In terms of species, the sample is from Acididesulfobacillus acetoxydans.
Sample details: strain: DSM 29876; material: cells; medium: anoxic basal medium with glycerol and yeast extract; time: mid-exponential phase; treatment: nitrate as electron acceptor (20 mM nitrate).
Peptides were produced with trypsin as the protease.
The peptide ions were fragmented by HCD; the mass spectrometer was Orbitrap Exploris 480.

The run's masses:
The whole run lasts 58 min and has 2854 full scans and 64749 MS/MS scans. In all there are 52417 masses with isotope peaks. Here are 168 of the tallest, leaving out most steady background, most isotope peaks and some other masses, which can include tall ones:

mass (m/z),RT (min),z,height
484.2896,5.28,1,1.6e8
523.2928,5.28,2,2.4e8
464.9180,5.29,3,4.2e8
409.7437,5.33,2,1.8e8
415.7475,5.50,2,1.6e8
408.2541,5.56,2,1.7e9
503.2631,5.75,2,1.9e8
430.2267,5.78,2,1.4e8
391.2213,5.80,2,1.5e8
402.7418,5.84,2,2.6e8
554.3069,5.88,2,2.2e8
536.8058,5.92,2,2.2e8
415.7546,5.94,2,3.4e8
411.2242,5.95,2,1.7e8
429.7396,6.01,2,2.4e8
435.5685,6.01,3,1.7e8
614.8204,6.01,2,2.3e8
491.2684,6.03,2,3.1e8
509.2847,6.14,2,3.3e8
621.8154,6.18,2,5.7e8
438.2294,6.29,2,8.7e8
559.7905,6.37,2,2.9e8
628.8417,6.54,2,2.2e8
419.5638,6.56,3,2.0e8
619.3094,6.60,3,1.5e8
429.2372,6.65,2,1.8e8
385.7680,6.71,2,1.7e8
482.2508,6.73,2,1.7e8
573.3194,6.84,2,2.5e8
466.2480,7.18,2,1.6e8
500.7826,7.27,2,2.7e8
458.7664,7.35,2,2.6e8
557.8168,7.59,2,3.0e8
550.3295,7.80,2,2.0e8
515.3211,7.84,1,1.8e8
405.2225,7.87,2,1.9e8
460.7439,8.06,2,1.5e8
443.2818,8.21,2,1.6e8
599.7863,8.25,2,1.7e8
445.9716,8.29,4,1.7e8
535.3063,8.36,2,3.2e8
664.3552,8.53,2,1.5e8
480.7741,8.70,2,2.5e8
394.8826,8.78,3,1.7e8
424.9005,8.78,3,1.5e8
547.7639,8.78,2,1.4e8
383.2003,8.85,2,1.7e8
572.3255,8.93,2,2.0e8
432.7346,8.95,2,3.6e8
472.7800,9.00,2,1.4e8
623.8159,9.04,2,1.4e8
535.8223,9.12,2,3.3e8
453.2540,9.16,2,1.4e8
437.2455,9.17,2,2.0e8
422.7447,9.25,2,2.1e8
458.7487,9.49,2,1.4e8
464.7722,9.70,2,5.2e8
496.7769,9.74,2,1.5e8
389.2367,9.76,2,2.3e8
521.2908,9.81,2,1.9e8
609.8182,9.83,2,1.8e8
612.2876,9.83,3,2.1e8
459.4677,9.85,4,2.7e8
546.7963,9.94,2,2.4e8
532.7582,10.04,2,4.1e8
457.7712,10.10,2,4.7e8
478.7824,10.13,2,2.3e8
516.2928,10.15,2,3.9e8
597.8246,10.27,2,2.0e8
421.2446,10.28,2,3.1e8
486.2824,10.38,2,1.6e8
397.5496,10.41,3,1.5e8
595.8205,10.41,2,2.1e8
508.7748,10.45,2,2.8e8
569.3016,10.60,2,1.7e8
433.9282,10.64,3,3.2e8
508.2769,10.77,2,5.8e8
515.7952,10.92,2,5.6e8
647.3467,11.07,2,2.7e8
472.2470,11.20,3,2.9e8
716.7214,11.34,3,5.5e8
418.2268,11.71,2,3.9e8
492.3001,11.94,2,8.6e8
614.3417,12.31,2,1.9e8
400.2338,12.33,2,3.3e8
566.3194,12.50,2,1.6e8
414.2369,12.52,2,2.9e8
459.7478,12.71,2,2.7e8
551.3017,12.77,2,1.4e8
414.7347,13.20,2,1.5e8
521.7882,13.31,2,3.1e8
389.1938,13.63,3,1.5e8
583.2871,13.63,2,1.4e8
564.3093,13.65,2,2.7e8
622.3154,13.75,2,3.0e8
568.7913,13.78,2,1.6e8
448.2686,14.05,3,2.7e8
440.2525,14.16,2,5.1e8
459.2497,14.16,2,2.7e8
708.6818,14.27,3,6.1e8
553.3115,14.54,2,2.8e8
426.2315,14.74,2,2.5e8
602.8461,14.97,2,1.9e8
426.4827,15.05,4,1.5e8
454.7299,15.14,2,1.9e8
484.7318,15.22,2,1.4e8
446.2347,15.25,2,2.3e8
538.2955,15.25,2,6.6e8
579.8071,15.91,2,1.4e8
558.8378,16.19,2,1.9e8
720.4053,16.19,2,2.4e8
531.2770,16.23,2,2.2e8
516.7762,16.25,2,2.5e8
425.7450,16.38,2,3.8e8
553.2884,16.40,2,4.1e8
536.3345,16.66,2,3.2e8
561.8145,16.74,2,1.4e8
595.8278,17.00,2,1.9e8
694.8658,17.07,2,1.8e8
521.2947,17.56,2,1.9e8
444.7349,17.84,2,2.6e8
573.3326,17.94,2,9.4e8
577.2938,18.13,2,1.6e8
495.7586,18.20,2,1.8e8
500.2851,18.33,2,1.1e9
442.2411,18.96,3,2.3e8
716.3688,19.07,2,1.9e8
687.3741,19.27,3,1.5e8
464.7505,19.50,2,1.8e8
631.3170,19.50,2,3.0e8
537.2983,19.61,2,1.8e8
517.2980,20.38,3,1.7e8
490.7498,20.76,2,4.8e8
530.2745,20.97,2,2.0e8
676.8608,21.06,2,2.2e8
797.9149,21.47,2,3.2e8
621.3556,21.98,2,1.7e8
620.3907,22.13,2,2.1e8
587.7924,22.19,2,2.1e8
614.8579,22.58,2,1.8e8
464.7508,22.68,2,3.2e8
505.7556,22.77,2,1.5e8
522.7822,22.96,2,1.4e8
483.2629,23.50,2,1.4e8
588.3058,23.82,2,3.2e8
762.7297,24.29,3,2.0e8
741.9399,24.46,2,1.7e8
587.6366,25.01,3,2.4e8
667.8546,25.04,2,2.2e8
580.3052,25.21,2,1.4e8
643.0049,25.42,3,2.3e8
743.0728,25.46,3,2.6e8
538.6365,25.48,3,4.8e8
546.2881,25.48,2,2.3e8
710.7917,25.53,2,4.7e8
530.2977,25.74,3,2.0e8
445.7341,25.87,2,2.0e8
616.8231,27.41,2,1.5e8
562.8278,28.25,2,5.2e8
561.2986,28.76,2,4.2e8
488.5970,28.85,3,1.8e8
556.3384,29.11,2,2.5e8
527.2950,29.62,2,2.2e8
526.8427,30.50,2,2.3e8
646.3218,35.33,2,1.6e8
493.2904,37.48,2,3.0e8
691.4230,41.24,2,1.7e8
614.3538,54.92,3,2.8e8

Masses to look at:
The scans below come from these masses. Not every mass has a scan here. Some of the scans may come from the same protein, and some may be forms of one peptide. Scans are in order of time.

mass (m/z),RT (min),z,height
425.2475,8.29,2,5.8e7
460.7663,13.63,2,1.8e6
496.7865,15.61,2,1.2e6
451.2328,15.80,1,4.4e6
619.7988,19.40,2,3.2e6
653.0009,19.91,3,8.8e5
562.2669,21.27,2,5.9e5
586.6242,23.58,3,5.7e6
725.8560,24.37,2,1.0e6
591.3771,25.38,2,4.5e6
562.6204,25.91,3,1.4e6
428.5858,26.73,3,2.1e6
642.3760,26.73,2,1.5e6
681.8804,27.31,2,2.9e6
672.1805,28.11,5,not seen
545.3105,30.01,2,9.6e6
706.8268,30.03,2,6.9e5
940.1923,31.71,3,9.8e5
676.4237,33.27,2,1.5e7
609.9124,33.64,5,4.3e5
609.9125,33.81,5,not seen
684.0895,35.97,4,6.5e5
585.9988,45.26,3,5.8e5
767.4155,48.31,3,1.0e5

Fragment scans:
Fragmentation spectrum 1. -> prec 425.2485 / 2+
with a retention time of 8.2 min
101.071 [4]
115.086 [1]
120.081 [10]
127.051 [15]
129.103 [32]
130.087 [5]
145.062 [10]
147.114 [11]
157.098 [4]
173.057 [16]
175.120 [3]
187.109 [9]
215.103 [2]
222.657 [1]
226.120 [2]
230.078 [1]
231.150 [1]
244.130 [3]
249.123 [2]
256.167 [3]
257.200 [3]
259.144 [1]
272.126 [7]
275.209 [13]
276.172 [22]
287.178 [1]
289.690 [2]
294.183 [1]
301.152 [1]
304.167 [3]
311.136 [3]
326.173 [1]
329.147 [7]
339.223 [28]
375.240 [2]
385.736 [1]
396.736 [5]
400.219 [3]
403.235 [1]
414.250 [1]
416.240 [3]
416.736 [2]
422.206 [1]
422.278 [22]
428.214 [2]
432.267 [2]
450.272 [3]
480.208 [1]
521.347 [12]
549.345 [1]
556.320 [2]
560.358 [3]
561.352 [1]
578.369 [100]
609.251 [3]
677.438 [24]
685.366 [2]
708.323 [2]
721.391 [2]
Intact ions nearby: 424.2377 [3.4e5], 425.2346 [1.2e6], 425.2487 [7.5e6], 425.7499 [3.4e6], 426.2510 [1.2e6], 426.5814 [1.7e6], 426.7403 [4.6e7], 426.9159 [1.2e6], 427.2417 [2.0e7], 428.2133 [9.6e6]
Assignment: GDVGVFKK [99%]
Source protein: ABC transporter (DEACI_0714, A0A8S0Y1X5)
Ions assigned: 147.114 -> y1+ +K, 275.209 -> y2+ +K, 422.278 -> y3+ +F, 521.347 -> y4+ +V, 578.369 -> y5+ +G, 289.690 -> y5++, 677.438 -> y6+ +V, 339.223 -> y6++, 396.736 -> y7++ +D, 173.057 -> b2+ +GD, 272.126 -> b3+ +V, 329.147 -> b4+ +G, 428.214 -> b5+ +V, 129.103 -> y1-H2O+, 130.087 -> y1-NH3+, 257.200 -> y2-H2O+, 311.136 -> b4-H2O+, 685.366 -> b7-H2O+, 145.062 -> a2+, 244.130 -> a3+, 301.152 -> a4+, 400.219 -> a5+, 416.240 -> p-H2O++, 416.736 -> p-NH3++, 157.098 -> int. VG, 187.109 -> int. DV-CO, 215.103 -> int. DV, 256.167 -> int. VGV, 276.172 -> int. FK, 304.167 -> int. GVF, 375.240 -> int. VFK, 403.235 -> int. VGVF, 120.081 -> immonium F

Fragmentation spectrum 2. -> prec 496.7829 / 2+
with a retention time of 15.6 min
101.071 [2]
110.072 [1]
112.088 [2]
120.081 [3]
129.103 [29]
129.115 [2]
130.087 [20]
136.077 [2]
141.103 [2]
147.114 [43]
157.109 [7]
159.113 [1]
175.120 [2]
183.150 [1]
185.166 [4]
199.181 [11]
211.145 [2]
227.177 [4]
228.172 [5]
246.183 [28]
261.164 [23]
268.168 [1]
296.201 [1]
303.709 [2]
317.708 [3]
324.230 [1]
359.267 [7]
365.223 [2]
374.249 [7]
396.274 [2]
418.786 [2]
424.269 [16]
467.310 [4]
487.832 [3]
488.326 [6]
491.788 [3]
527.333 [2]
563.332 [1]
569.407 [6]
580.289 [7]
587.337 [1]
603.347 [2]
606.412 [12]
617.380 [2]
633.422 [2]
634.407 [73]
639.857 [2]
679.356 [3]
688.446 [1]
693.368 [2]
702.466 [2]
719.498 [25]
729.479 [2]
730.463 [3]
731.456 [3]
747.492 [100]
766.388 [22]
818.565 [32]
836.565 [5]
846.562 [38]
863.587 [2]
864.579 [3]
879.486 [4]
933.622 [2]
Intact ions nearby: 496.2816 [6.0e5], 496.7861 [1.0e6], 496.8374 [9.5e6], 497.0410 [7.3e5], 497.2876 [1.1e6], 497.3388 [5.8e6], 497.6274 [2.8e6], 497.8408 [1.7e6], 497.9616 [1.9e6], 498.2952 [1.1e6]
Assignment: LLSVYQNR [70%] or ILSVYQNR [10%]
Leucine and isoleucine cannot be told apart here.
Source protein: Oxidoreductase domain protein (DEACI_0486, A0A8S0Y4U3), if the peptide is right
Ions assigned, taking the likeliest candidate: 175.120 -> y1+ +R, 580.289 -> y4+ +YQN, 679.356 -> y5+ +V, 766.388 -> y6+ +S, 227.177 -> b2+ +LL, 157.109 -> y1-H2O+, 296.201 -> b3-H2O+, 199.181 -> a2+, 101.071 -> immonium Q, 112.088 -> immonium R-NH3, 129.115 -> immonium R, 136.077 -> immonium Y
Looks chimeric with: RPAVPILVK/2 at m/z 496.84, with 147.114 -> y1+, 246.183 -> y2+, 359.267 -> y3+, 424.269 -> b4+, 569.407 -> y5+, 634.407 -> b6+, 747.492 -> b7+, 836.565 -> y8+, 846.562 -> b8+

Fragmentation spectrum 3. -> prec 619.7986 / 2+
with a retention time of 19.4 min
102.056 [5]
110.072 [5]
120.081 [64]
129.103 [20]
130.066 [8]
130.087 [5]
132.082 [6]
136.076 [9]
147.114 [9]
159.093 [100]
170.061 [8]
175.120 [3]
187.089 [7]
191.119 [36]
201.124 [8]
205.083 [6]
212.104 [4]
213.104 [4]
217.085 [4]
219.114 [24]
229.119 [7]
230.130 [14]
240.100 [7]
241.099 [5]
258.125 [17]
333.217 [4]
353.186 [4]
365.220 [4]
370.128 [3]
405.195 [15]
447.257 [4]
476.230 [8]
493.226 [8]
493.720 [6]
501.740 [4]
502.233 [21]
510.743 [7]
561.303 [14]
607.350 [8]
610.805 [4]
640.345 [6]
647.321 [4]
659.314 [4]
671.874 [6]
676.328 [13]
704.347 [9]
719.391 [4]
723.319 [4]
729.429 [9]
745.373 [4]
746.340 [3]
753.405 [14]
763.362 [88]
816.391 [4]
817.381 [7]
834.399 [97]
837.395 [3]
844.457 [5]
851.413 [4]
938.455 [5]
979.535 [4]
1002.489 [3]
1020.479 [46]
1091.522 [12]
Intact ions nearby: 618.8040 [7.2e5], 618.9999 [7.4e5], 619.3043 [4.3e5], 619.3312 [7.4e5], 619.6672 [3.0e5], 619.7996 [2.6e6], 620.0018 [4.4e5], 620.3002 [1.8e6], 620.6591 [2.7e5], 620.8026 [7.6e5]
Assignment: FAWASDNNSVK [99%]
Source protein: Uncharacterized protein (DEACI_0020, A0A8S0XD43)
Ions assigned: 147.114 -> y1+ +K, 333.217 -> y3+ +SV, 447.257 -> y4+ +N, 561.303 -> y5+ +N, 676.328 -> y6+ +D, 763.362 -> y7+ +S, 834.399 -> y8+ +A, 1020.479 -> y9+ +W, 510.743 -> y9++, 1091.522 -> y10+ +A, 219.114 -> b2+ +FA, 405.195 -> b3+ +W, 476.230 -> b4+ +A, 129.103 -> y1-H2O+, 130.087 -> y1-NH3+, 746.340 -> y7-NH3+, 816.391 -> y8-H2O+, 817.381 -> y8-NH3+, 501.740 -> y9-H2O++, 502.233 -> y9-NH3++, 191.119 -> a2+, 230.130 -> int. AW-CO, 258.125 -> int. AW, 120.081 -> immonium F, 159.093 -> immonium W

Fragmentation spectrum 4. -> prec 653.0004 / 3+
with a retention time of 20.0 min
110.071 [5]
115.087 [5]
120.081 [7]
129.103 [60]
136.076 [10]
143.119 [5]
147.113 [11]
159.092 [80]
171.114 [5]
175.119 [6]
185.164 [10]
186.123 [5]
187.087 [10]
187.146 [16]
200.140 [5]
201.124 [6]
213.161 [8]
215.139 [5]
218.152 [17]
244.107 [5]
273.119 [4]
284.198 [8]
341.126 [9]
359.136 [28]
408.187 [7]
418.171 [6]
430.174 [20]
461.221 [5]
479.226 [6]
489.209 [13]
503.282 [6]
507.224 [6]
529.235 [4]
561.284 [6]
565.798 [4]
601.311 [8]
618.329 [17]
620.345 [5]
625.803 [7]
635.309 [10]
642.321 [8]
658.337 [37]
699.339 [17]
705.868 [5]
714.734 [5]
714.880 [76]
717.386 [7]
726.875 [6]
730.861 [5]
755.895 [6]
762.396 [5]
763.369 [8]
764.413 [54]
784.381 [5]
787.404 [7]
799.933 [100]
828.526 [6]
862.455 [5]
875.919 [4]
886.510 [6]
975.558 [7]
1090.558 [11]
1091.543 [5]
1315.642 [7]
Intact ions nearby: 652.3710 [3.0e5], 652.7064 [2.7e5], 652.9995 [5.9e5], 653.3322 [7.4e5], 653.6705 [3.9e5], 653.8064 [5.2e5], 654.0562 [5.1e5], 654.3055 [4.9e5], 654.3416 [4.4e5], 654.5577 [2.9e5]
Assignment: DGWAVLNAEDRPSAEKAK [99%]
Source protein: UDP-N-acetylmuramoyl-tripeptide--D-alanyl-D-alanine ligase (murF, A0A8S0WHS8)
Ions assigned: 147.113 -> y1+ +K, 218.152 -> y2+ +A, 886.510 -> y8+, 565.798 -> y10++ +ED, 601.311 -> y11++ +A, 1315.642 -> y12+ +N, 658.337 -> y12++, 714.880 -> y13++ +L, 764.413 -> y14++ +V, 799.933 -> y15++ +A, 359.136 -> b3+ +DGW, 430.174 -> b4+ +A, 529.235 -> b5+ +V, 642.321 -> b6+ +L, 129.103 -> y1-H2O+, 200.140 -> y2-H2O+, 201.124 -> y2-NH3+, 705.868 -> y13-H2O++, 755.895 -> y14-NH3++, 341.126 -> b3-H2O+, 143.119 -> int. AV-CO, 171.114 -> int. AV, 185.164 -> int. VL-CO, 213.161 -> int. VL, 244.107 -> int. GW, 284.198 -> int. AVL, 159.092 -> immonium W

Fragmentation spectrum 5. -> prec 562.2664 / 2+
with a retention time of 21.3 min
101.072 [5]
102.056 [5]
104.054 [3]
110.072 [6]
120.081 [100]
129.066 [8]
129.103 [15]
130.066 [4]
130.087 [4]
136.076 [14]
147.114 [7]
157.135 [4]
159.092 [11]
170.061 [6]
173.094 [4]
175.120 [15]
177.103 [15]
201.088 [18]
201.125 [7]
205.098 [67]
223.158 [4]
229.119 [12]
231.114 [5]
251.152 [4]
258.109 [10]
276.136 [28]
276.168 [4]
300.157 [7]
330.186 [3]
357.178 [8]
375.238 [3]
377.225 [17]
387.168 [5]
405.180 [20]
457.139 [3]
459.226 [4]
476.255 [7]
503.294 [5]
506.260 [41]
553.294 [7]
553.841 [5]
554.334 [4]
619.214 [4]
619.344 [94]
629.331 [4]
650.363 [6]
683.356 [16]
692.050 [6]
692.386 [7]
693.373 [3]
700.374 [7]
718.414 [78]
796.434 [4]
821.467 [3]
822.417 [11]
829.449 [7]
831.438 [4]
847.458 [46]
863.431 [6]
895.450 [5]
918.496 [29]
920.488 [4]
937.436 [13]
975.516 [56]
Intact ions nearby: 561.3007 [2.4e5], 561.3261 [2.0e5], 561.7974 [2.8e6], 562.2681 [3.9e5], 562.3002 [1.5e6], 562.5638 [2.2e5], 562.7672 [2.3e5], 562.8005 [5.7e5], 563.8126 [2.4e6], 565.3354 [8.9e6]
Assignment: WDGDFQTVR [99%]
Source protein: Oxidoreductase domain protein (DEACI_0486, A0A8S0Y4U3)
Ions assigned: 175.120 -> y1+ +R, 375.238 -> y3+ +TV, 503.294 -> y4+ +Q, 650.363 -> y5+ +F, 822.417 -> y7+ +GD, 937.436 -> y8+ +D, 101.072 -> immonium Q, 120.081 -> immonium F, 159.092 -> immonium W
Looks chimeric with: FGAEVLETTR/2 at m/z 561.79, with 205.098 -> b2+, 276.136 -> b3+, 276.168 -> y2+, 405.180 -> b4+, 506.260 -> y4+, 619.344 -> y5+, 718.414 -> y6+, 847.458 -> y7+, 918.496 -> y8+, 975.516 -> y9+

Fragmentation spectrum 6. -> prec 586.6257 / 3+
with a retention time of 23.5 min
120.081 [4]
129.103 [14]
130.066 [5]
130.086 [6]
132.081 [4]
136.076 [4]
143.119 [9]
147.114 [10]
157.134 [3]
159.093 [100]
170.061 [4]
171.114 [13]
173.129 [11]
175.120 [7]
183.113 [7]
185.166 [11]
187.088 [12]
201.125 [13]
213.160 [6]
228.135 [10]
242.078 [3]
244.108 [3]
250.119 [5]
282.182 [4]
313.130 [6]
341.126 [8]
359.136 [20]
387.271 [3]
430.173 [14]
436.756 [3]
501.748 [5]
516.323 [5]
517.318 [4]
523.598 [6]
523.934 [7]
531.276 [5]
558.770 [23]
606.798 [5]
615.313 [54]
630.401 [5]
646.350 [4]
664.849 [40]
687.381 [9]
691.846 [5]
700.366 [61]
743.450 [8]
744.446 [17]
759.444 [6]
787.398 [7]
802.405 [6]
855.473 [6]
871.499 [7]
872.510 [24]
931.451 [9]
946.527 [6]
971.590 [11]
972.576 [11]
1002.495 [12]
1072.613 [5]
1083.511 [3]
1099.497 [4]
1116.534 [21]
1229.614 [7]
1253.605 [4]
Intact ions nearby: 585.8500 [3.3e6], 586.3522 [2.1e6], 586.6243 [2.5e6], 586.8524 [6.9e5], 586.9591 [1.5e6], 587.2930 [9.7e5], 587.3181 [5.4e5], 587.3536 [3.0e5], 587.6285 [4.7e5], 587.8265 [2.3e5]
Relative to scan 4, the neutral mass is about 199.12 Da lighter. Recurring here: scan 4's b3+, b4+ and y1+. Moved by the same mass, divided by the ion's charge: that scan's y8+ to 687.381 (y6+ here), y11++ to 501.748 (y9++ here), y12+ to 1116.534 (y10+ here), y12++ to 558.770 (y10++ here), y13++ to 615.313 (y11++ here).
Assignment: DGWAVLNAEDRPSAEK [99%]
Source protein: UDP-N-acetylmuramoyl-tripeptide--D-alanyl-D-alanine ligase (murF, A0A8S0WHS8)
Ions assigned: 147.114 -> y1+ +K, 531.276 -> y5+, 687.381 -> y6+ +R, 802.405 -> y7+ +D, 931.451 -> y8+ +E, 1002.495 -> y9+ +A, 501.748 -> y9++, 1116.534 -> y10+ +N, 558.770 -> y10++, 1229.614 -> y11+ +L, 615.313 -> y11++, 664.849 -> y12++ +V, 700.366 -> y13++ +A, 359.136 -> b3+ +DGW, 430.173 -> b4+ +A, 129.103 -> y1-H2O+, 130.086 -> y1-NH3+, 130.066 -> y2-NH3++, 1099.497 -> y10-NH3+, 606.798 -> y11-NH3++, 691.846 -> y13-NH3++, 341.126 -> b3-H2O+, 143.119 -> int. AV-CO, 171.114 -> int. AV, 185.166 -> int. VL-CO, 213.160 -> int. VL, 228.135 -> int. LN, 244.108 -> int. GW, 159.093 -> immonium W

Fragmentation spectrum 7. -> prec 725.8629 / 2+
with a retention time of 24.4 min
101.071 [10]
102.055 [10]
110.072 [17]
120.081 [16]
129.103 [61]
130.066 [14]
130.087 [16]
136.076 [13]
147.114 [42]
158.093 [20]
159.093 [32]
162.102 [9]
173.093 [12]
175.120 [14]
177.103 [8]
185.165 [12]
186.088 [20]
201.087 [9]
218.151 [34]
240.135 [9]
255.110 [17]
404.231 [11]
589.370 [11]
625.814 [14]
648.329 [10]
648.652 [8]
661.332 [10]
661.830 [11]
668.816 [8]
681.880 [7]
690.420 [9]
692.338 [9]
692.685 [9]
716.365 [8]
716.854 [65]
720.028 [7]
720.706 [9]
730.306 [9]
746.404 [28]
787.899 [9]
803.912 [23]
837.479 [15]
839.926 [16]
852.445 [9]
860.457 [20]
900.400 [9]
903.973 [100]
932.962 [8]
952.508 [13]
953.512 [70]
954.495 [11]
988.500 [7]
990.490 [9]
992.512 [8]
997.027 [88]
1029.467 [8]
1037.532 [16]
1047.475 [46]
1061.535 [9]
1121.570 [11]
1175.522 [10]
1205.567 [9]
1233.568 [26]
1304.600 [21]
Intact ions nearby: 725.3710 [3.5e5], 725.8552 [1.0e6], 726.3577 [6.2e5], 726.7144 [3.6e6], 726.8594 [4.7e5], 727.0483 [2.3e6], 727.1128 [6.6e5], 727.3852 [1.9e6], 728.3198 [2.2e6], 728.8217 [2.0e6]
Assignment: EAEEDRLGFWAK [90%]
Source protein: Acetyl-coenzyme A synthetase (acsA, A0A8S0W2W4)
Ions assigned: 147.114 -> y1+ +K, 218.151 -> y2+ +A, 404.231 -> y3+ +W, 1121.570 -> y9+, 625.814 -> y10++ +E, 661.332 -> y11++ +A, 201.087 -> b2+ +EA, 730.306 -> b6+, 900.400 -> b8+ +LG, 1047.475 -> b9+ +F, 1233.568 -> b10+ +W, 1304.600 -> b11+ +A, 129.103 -> y1-H2O+, 130.087 -> y1-NH3+, 1029.467 -> b9-H2O+, 102.055 -> a1+, 173.093 -> a2+, 1205.567 -> a10+, 716.854 -> p-H2O++, 120.081 -> immonium F, 159.093 -> immonium W, 661.830 -> y11++ M+1

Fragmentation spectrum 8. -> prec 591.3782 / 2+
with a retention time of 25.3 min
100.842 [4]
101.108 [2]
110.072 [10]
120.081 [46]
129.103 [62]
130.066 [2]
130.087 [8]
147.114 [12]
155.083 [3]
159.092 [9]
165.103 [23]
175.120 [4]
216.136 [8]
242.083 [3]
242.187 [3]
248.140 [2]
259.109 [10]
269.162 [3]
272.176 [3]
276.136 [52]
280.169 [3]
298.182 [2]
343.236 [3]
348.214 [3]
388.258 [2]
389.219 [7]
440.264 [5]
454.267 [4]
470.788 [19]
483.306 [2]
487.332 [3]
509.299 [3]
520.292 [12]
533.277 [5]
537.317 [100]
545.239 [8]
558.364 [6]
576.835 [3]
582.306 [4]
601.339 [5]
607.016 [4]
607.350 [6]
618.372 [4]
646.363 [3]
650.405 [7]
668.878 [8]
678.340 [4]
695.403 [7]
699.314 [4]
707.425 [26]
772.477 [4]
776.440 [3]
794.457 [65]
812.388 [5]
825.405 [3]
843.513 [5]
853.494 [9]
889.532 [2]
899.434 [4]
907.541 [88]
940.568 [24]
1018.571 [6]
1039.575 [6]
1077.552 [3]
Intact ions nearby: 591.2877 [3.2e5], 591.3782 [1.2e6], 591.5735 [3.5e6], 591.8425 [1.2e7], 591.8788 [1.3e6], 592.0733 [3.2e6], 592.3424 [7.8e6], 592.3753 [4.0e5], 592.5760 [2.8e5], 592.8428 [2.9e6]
Assignment: no reliable match
Part of the spectrum fits: KWDDPGLSKPSLWGTHAVGALK/4 at m/z 591.57, with 147.114 -> y1+, 388.258 -> y4+, 545.239 -> b4+, 558.364 -> y6+, 699.314 -> b6+, 812.388 -> b7+, 853.494 -> y9+, 1039.575 -> y10+

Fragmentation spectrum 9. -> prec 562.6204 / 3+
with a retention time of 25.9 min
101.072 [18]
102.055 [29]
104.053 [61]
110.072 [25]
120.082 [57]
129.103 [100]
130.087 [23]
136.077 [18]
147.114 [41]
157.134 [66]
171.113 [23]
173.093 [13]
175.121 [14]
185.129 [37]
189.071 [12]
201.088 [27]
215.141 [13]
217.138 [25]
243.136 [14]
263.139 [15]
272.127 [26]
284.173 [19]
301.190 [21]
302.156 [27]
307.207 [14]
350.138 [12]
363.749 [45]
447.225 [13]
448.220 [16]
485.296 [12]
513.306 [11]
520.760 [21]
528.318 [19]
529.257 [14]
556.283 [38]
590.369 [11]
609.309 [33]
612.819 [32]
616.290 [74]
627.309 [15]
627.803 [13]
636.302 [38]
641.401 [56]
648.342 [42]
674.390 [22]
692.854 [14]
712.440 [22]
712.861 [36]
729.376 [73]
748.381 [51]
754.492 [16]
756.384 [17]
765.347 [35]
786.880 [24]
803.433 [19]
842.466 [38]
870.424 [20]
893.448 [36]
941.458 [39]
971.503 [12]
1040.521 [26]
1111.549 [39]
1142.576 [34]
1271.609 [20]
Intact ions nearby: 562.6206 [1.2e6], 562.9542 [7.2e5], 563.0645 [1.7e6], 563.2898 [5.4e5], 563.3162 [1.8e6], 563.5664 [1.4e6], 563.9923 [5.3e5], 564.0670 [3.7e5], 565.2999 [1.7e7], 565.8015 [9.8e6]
Assignment: IGMIEGNELISNMHK [99%]
Source protein: Uncharacterized protein (DEACI_0020, A0A8S0XD43)
Ions assigned: 147.114 -> y1+ +K, 284.173 -> y2+ +H, 529.257 -> y4+ +NM, 616.290 -> y5+ +S, 729.376 -> y6+ +I, 842.466 -> y7+ +L, 971.503 -> y8+ +E, 1142.576 -> y10+ +GN, 636.302 -> y11++ +E, 692.854 -> y12++ +I, 786.880 -> y14++ +GM, 171.113 -> b2+ +IG, 302.156 -> b3+ +M, 1271.609 -> b12+, 129.103 -> y1-H2O+, 130.087 -> y1-NH3+, 627.309 -> y11-H2O++, 627.803 -> y11-NH3++, 102.055 -> immonium E, 104.053 -> immonium M, 110.072 -> immonium H
Looks chimeric with: ALANFPAYMK/2 at m/z 563.30, with 185.129 -> b2+, 609.309 -> y5+, 756.384 -> y6+, 870.424 -> y7+, 941.458 -> y8+

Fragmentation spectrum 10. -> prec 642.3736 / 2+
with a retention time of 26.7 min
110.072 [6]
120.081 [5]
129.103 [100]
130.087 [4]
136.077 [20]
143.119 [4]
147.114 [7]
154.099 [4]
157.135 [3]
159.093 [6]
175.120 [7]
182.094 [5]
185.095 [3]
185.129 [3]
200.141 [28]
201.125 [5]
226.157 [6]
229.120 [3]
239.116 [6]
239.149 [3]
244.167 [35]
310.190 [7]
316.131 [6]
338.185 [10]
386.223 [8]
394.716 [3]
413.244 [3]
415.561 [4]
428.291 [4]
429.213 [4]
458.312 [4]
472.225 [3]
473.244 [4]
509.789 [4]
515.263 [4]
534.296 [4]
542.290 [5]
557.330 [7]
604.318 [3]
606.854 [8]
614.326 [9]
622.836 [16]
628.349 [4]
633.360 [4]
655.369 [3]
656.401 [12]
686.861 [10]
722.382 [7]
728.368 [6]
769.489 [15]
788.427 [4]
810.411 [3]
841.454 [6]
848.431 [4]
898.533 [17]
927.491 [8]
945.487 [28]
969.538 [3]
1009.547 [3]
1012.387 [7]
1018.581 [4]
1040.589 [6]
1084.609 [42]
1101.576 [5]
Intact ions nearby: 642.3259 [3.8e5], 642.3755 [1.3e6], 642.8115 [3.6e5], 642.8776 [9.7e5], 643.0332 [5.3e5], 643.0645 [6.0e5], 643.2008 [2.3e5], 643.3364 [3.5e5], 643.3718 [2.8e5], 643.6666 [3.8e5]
Assignment: AKWELVEALPK [99%]
Source protein: UDP-N-acetylmuramoyl-tripeptide--D-alanyl-D-alanine ligase (murF, A0A8S0WHS8)
Ions assigned: 147.114 -> y1+ +K, 244.167 -> y2+ +P, 428.291 -> y4+ +AL, 557.330 -> y5+ +E, 656.401 -> y6+ +V, 769.489 -> y7+ +L, 898.533 -> y8+ +E, 1084.609 -> y9+ +W, 606.854 -> y10++ +K, 200.141 -> b2+ +AK, 386.223 -> b3+ +W, 515.263 -> b4+ +E, 628.349 -> b5+ +L, 927.491 -> b8+ +VEA, 1040.589 -> b9+ +L, 129.103 -> y1-H2O+, 130.087 -> y1-NH3+, 226.157 -> y2-H2O+, 534.296 -> y9-NH3++, 633.360 -> p-H2O++, 413.244 -> int. LVEA, 429.213 -> int. WEL, 159.093 -> immonium W

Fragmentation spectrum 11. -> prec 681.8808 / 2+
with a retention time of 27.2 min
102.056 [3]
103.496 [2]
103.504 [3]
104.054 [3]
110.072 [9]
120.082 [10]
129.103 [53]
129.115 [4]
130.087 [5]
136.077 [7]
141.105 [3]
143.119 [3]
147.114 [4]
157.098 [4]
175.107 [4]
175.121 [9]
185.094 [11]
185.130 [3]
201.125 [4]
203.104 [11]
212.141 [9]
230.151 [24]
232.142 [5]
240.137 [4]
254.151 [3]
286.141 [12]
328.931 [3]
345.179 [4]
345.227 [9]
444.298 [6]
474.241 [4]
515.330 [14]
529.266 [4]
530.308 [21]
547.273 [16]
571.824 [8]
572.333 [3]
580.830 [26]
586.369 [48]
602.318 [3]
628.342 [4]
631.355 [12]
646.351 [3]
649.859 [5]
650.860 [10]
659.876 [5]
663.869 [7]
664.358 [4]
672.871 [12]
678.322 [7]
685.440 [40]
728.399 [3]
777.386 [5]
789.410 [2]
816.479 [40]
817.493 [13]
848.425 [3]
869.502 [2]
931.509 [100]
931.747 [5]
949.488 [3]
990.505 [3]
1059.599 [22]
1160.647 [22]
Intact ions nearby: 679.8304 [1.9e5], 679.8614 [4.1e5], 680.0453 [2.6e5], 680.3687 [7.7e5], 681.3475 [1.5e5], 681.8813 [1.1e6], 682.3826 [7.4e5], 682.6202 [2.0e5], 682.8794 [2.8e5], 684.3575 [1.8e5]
Assignment: TTTKDMVAAVLGR [99%]
Source protein: UDP-N-acetylmuramoyl-tripeptide--D-alanyl-D-alanine ligase (murF, A0A8S0WHS8)
Ions assigned: 175.121 -> y1+ +R, 232.142 -> y2+ +G, 345.227 -> y3+ +L, 444.298 -> y4+ +V, 515.330 -> y5+ +A, 586.369 -> y6+ +A, 685.440 -> y7+ +V, 816.479 -> y8+ +M, 931.509 -> y9+ +D, 1059.599 -> y10+ +K, 530.308 -> y10++, 1160.647 -> y11+ +T, 580.830 -> y11++, 631.355 -> y12++ +T, 203.104 -> b2+ +TT, 547.273 -> b5+ +TKD, 678.322 -> b6+ +M, 777.386 -> b7+ +V, 848.425 -> b8+ +A, 571.824 -> y11-H2O++, 185.094 -> b2-H2O+, 286.141 -> b3-H2O+, 529.266 -> b5-H2O+, 175.107 -> a2+, 672.871 -> p-H2O++, 212.141 -> int. TK-H2O, 230.151 -> int. TK, 345.179 -> int. TKD, 474.241 -> int. KDMV, 104.054 -> immonium M, 129.115 -> immonium R

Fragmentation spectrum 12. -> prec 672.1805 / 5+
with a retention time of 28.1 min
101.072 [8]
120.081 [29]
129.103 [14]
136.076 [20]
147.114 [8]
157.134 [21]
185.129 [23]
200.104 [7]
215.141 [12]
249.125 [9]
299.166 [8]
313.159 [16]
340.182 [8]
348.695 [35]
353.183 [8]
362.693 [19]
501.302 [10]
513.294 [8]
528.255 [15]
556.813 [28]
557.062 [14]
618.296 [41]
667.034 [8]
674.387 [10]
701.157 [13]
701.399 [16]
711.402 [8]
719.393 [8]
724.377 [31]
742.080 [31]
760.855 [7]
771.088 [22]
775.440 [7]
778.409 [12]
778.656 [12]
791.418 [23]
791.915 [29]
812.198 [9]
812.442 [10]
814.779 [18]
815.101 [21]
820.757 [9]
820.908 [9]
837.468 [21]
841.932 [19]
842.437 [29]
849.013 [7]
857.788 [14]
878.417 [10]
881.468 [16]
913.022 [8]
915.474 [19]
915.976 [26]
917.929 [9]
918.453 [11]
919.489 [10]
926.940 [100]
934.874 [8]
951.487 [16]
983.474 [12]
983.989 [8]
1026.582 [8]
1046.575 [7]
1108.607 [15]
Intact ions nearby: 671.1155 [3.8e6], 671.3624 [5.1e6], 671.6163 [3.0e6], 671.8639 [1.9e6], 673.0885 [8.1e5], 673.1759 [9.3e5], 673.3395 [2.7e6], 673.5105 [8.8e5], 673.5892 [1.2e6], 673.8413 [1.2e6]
Assignment: unassigned

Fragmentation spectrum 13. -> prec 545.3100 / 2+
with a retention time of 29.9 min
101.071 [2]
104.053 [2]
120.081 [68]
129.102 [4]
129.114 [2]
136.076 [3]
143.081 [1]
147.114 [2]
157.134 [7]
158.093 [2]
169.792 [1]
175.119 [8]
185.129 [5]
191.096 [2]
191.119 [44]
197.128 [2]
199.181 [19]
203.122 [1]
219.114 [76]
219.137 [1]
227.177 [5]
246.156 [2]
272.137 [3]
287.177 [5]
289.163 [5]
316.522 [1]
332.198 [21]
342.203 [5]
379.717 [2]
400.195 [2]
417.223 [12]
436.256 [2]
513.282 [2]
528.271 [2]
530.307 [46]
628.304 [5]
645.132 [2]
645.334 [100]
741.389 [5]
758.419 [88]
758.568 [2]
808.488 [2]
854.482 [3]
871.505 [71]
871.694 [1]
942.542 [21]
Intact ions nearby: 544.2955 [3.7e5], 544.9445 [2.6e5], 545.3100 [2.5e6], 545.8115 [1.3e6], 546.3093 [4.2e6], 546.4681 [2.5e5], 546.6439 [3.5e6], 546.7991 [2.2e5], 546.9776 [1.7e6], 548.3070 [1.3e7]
Assignment: FALLDLQNR [99%]
Source protein: ABC transporter (DEACI_0714, A0A8S0Y1X5)
Ions assigned: 175.119 -> y1+ +R, 289.163 -> y2+ +N, 417.223 -> y3+ +Q, 530.307 -> y4+ +L, 645.334 -> y5+ +D, 758.419 -> y6+ +L, 379.717 -> y6++, 871.505 -> y7+ +L, 436.256 -> y7++, 942.542 -> y8+ +A, 219.114 -> b2+ +FA, 332.198 -> b3+ +L, 158.093 -> y1-NH3+, 272.137 -> y2-NH3+, 400.195 -> y3-NH3+, 513.282 -> y4-NH3+, 628.304 -> y5-NH3+, 741.389 -> y6-NH3+, 854.482 -> y7-NH3+, 191.119 -> a2+, 157.134 -> int. AL-CO, 185.129 -> int. AL, 199.181 -> int. LL-CO, 227.177 -> int. LL, 342.203 -> int. LLD, 101.071 -> immonium Q, 120.081 -> immonium F, 129.114 -> immonium R

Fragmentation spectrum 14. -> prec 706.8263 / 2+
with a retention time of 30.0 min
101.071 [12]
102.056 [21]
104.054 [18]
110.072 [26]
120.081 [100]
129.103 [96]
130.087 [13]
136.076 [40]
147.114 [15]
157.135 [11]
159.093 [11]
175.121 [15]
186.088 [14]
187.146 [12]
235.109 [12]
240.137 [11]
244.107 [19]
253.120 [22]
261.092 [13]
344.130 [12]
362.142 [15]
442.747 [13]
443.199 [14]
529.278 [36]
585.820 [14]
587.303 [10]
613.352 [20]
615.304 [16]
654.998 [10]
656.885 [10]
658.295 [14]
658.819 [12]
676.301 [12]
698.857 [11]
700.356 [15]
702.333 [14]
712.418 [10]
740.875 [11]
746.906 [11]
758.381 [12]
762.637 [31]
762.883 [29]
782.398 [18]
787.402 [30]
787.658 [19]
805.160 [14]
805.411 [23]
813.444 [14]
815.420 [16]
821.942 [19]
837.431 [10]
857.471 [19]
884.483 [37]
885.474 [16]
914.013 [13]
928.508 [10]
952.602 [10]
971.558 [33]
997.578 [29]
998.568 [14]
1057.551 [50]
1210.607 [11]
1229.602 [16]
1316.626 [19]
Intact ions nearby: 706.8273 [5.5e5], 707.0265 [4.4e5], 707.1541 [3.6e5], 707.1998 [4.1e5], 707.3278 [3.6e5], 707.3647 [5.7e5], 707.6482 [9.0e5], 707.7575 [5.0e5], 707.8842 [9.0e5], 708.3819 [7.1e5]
Assignment: METVSGALQAGDFS [70%]
Source protein: UDP-N-acetylmuramoyl-tripeptide--D-alanyl-D-alanine ligase (murF, A0A8S0WHS8), if the peptide is right
Ions assigned: 253.120 -> y2+ +FS, 261.092 -> b2+ +ME, 362.142 -> b3+ +T, 676.301 -> b7+, 235.109 -> y2-H2O+, 344.130 -> b3-H2O+, 443.199 -> b4-H2O+, 658.295 -> b7-H2O+, 101.071 -> immonium Q, 102.056 -> immonium E, 104.054 -> immonium M, 120.081 -> immonium F

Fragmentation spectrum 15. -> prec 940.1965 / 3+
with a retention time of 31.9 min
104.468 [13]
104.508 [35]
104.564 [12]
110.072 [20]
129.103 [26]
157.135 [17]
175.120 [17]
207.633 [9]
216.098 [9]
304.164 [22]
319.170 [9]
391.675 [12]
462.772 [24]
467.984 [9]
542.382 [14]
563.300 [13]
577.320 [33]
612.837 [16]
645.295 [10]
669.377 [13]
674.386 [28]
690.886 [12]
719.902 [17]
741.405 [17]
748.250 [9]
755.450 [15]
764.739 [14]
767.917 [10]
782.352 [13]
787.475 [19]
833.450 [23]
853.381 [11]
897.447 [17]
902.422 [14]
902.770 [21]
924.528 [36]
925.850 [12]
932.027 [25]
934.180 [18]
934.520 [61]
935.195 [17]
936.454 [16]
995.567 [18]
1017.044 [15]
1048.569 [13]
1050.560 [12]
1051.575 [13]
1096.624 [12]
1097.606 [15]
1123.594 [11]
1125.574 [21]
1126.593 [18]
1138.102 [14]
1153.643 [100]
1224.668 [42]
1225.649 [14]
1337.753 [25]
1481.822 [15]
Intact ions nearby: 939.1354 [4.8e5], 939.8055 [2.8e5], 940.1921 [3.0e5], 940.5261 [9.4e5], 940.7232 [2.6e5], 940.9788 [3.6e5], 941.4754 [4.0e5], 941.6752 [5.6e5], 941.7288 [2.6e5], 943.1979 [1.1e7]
Assignment: ALTEIARPDTGVITNIGTAHLELLGSR [99%]
Source protein: UDP-N-acetylmuramoyl-tripeptide--D-alanyl-D-alanine ligase (murF, A0A8S0WHS8)
Ions assigned: 175.120 -> y1+ +R, 319.170 -> y3+ +GS, 674.386 -> y6+ +ELL, 787.475 -> y7+ +L, 924.528 -> y8+ +H, 462.772 -> y8++, 995.567 -> y9+ +A, 1096.624 -> y10+ +T, 1153.643 -> y11+ +G, 577.320 -> y11++, 690.886 -> y13++ +NI, 1481.822 -> y14+ +T, 741.405 -> y14++, 755.450 -> b7+, 1125.574 -> b11+, 563.300 -> b11++, 1224.668 -> b12+ +V, 612.837 -> b12++, 1337.753 -> b13+ +I, 669.377 -> b13++, 719.902 -> b14++ +T, 833.450 -> b16++ +NI, 1050.560 -> b10-H2O+, 767.917 -> b15-H2O++, 157.135 -> a2+, 1097.606 -> a11+, 934.180 -> p-H2O+++, 934.520 -> p-NH3+++, 216.098 -> int. TN, 110.072 -> immonium H

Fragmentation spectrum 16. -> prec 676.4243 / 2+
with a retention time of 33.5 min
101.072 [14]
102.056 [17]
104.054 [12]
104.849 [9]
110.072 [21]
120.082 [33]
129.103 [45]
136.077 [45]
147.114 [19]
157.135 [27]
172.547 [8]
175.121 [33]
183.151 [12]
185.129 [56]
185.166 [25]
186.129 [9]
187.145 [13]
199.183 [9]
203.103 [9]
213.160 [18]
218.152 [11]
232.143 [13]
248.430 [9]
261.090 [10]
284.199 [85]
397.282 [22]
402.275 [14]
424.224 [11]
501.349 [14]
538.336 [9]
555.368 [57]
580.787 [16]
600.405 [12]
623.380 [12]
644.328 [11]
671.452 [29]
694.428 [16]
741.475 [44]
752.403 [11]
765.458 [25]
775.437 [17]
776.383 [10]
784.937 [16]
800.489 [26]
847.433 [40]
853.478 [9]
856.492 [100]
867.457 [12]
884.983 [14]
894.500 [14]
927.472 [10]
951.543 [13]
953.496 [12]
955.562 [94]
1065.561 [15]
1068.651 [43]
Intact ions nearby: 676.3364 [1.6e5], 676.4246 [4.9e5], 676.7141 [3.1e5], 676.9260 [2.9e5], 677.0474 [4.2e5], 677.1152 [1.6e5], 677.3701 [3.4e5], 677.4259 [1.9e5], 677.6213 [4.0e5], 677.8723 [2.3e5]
Assignment: ALVLVDSVPVALR [99%]
Source protein: UDP-N-acetylmuramoyl-tripeptide--D-alanyl-D-alanine ligase (murF, A0A8S0WHS8)
Ions assigned: 175.121 -> y1+ +R, 555.368 -> y5+, 741.475 -> y7+ +SV, 856.492 -> y8+ +D, 955.562 -> y9+ +V, 1068.651 -> y10+ +L, 185.129 -> b2+ +AL, 284.199 -> b3+ +V, 397.282 -> b4+ +L, 538.336 -> y5-NH3+, 157.135 -> a2+, 185.166 -> int. LV-CO, 213.160 -> int. LV

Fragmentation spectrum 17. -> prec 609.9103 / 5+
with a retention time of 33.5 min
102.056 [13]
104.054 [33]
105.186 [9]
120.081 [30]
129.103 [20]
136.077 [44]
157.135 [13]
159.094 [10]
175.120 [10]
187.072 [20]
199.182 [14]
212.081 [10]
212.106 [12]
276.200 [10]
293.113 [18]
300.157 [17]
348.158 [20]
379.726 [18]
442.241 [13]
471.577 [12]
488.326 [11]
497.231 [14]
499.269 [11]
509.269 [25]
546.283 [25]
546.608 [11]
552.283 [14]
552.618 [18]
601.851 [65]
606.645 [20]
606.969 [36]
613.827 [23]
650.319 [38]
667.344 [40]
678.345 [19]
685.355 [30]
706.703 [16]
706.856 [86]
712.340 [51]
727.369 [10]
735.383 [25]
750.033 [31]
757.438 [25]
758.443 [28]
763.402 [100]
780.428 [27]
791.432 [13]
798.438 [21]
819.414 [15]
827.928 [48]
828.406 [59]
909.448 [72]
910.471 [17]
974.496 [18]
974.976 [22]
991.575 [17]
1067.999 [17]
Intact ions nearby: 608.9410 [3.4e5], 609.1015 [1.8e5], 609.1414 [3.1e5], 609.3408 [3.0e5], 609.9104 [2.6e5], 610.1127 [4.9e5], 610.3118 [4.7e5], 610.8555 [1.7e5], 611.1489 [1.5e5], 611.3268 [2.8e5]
Assignment: AGTSPTVAILGEMYELGEESKSGHNRVGR [90%]
Source protein: UDP-N-acetylmuramoyl-tripeptide--D-alanyl-D-alanine ligase (murF, A0A8S0WHS8)
Ions assigned: 175.120 -> y1+ +R, 613.827 -> y11++, 678.345 -> y12++ +E, 706.856 -> y13++ +G, 471.577 -> y13+++, 763.402 -> y14++ +L, 509.269 -> y14+++, 827.928 -> y15++ +E, 552.283 -> y15+++, 909.448 -> y16++ +Y, 606.645 -> y16+++, 974.976 -> y17++ +M, 650.319 -> y17+++, 1067.999 -> y19++ +GE, 712.340 -> y19+++, 750.033 -> y20+++ +L, 910.471 -> y25+++, 685.355 -> b8+, 798.438 -> b9+ +I, 819.414 -> y15-NH3++, 212.106 -> b3-H2O+, 497.231 -> b6-H2O+, 667.344 -> b8-H2O+, 780.428 -> b9-H2O+, 187.072 -> int. GE, 293.113 -> int. YE, 300.157 -> int. LGE, 102.056 -> immonium E, 104.054 -> immonium M, 136.077 -> immonium Y, 552.618 -> y15+++ M+1

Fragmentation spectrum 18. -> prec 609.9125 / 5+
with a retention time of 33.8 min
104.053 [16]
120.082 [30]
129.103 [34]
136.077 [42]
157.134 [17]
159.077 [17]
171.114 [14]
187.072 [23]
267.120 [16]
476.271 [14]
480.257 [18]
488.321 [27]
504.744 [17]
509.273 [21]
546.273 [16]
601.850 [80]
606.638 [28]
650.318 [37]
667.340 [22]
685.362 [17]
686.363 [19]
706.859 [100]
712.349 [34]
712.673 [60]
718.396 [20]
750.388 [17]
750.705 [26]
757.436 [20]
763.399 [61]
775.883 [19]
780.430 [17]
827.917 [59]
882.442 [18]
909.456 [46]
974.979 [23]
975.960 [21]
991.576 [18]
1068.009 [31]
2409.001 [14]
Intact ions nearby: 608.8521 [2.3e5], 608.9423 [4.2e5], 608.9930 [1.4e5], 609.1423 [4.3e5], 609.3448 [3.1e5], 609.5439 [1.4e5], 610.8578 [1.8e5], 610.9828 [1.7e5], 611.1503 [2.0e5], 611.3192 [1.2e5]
The same precursor as scan 17 and at about the same time. Shared peaks include scan 17's y14+++, y15++, y16++, y16+++, y17++, y17+++, y19++ and y19+++.
Assignment: AGTSPTVAILGEMYELGEESKSGHNRVGR [90%]
Source protein: UDP-N-acetylmuramoyl-tripeptide--D-alanyl-D-alanine ligase (murF, A0A8S0WHS8)
Ions assigned: 706.859 -> y13++, 763.399 -> y14++ +L, 509.273 -> y14+++, 827.917 -> y15++ +E, 909.456 -> y16++ +Y, 606.638 -> y16+++, 974.979 -> y17++ +M, 650.318 -> y17+++, 1068.009 -> y19++ +GE, 712.349 -> y19+++, 685.362 -> b8+, 667.340 -> b8-H2O+, 780.430 -> b9-H2O+, 159.077 -> int. GT, 171.114 -> int. VA, 187.072 -> int. GE, 104.053 -> immonium M, 136.077 -> immonium Y

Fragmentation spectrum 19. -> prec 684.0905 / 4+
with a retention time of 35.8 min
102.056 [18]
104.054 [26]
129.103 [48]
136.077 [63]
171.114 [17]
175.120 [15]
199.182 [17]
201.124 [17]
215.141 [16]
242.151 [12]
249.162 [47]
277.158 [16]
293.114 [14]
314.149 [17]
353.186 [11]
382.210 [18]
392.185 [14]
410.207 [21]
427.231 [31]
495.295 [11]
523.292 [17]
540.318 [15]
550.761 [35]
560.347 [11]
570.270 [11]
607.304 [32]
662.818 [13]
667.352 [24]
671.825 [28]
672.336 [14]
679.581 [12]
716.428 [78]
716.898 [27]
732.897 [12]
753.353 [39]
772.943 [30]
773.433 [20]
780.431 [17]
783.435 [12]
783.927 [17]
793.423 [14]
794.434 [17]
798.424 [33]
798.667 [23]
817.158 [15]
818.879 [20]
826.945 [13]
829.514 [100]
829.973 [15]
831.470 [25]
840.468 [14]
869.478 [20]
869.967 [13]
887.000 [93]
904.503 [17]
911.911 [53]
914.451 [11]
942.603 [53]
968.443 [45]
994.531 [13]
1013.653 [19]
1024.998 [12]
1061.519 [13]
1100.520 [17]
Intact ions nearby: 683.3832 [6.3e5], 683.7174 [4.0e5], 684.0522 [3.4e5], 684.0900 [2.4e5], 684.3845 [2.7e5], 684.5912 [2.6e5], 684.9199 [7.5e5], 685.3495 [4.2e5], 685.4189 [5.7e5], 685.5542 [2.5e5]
Relative to scan 17, the neutral mass is about 312.18 Da lighter. Recurring here: scan 17's y1+. Moved by the same mass, divided by the ion's charge: that scan's y13++ to 550.761 (y10++ here), y14++ to 607.304 (y11++ here), y15++ to 671.825 (y12++ here), y16++ to 753.353 (y13++ here), y17++ to 818.879 (y14++ here).
Assignment: AGTSPTVAILGEMYELGEESKSGHNR [90%]
Source protein: UDP-N-acetylmuramoyl-tripeptide--D-alanyl-D-alanine ligase (murF, A0A8S0WHS8)
Ions assigned: 175.120 -> y1+ +R, 914.451 -> y8+, 1100.520 -> y10+ +GE, 550.761 -> y10++, 607.304 -> y11++ +L, 671.825 -> y12++ +E, 753.353 -> y13++ +Y, 818.879 -> y14++ +M, 911.911 -> y16++ +GE, 1024.998 -> y18++ +IL, 662.818 -> y12-H2O++, 667.352 -> b8-H2O+, 780.431 -> b9-H2O+, 679.581 -> p-H2O++++, 102.056 -> immonium E, 104.054 -> immonium M, 136.077 -> immonium Y

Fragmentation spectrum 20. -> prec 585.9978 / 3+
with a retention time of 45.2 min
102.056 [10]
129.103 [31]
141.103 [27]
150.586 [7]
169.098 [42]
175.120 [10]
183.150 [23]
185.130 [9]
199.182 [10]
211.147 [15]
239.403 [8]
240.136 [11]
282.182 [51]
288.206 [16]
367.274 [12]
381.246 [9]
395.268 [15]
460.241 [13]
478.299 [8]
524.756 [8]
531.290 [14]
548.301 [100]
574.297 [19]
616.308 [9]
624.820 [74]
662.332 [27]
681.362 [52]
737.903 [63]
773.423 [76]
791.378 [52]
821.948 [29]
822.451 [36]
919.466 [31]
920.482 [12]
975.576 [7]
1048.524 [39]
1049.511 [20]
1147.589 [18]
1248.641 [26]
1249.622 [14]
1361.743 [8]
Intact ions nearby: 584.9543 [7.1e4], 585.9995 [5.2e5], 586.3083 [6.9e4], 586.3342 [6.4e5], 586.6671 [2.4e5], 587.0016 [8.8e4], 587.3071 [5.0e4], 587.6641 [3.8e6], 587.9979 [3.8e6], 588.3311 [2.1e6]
Assignment: LPAGAWVLVK[Acetyl]GSRGM[Oxidation]R [80%]
Source protein: UDP-N-acetylmuramoyl-tripeptide--D-alanyl-D-alanine ligase (murF, A0A8S0WHS8), if the peptide is right
Ions assigned: 175.120 -> y1+ +R, 737.903 -> y13++, 773.423 -> y14++ +A, 821.948 -> y15++ +P, 548.301 -> y15+++, 211.147 -> b2+ +LP, 282.182 -> b3+ +A, 183.150 -> a2+, 822.451 -> y15++ M+1

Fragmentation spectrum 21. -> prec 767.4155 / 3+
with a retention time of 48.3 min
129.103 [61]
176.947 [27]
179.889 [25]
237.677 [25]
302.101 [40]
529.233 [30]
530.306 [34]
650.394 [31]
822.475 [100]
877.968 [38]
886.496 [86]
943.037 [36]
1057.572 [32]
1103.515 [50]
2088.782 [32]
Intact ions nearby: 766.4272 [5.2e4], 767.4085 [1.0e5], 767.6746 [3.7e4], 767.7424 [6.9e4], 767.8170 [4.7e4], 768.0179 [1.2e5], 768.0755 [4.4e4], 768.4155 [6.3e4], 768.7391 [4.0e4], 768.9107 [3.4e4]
Assignment: DADNLQGVLERFALLDLQNR [90%]
Source protein: ABC transporter (DEACI_0714, A0A8S0Y1X5)
Ions assigned: 530.306 -> y4+, 822.475 -> y14++, 886.496 -> y15++ +Q, 943.037 -> y16++ +L, 1057.572 -> y18++ +DN, 302.101 -> b3+ +DAD, 529.233 -> b5+ +NL, 877.968 -> y15-NH3++

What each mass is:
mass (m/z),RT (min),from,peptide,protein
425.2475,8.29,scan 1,GDVGVFKK,ABC transporter (A0A8S0Y1X5)
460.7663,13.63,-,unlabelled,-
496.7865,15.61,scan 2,LLSVYQNR (uncertain),"Oxidoreductase domain protein (A0A8S0Y4U3), if the peptide is right"
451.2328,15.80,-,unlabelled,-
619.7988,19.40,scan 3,FAWASDNNSVK,Uncharacterized protein (A0A8S0XD43)
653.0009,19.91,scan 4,DGWAVLNAEDRPSAEKAK,murF
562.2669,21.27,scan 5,WDGDFQTVR,Oxidoreductase domain protein (A0A8S0Y4U3)
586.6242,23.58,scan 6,DGWAVLNAEDRPSAEK,murF
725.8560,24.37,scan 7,EAEEDRLGFWAK,acsA
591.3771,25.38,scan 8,unlabelled,-
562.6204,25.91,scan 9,IGMIEGNELISNMHK,Uncharacterized protein (A0A8S0XD43)
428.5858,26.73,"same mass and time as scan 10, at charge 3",AKWELVEALPK,murF
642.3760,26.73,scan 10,AKWELVEALPK,murF
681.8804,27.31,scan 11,TTTKDMVAAVLGR,murF
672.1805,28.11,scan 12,unlabelled,-
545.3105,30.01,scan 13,FALLDLQNR,ABC transporter (A0A8S0Y1X5)
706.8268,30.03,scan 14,METVSGALQAGDFS (uncertain),"murF, if the peptide is right"
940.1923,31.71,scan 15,ALTEIARPDTGVITNIGTAHLELLGSR,murF
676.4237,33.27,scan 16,ALVLVDSVPVALR,murF
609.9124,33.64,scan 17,AGTSPTVAILGEMYELGEESKSGHNRVGR,murF
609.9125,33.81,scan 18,AGTSPTVAILGEMYELGEESKSGHNRVGR,murF
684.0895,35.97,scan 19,AGTSPTVAILGEMYELGEESKSGHNR,murF
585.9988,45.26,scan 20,LPAGAWVLVK[Acetyl]GSRGM[Oxidation]R (uncertain),"murF, if the peptide is right"
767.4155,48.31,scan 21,DADNLQGVLERFALLDLQNR,ABC transporter (A0A8S0Y1X5)

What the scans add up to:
- Scans 1, 13 and 21: 3 peptides of ABC transporter (DEACI_0714, A0A8S0Y1X5). These scans cover residues 67-74 and 103-122 of its 209 residues.
- Scans 3 and 9: 2 peptides of Uncharacterized protein (DEACI_0020, A0A8S0XD43). These scans cover residues 584-598 and 605-615 of its 619 residues.
- Scans 4, 6, 10, 11, 15, 16, 17, 18 and 19: 8 peptides of UDP-N-acetylmuramoyl-tripeptide--D-alanyl-D-alanine ligase (murF, A0A8S0WHS8). These scans cover residues 90-102, 126-138, 183-209, 215-243 and 367-395 of its 478 residues. Scans 14 and 20 may belong here too.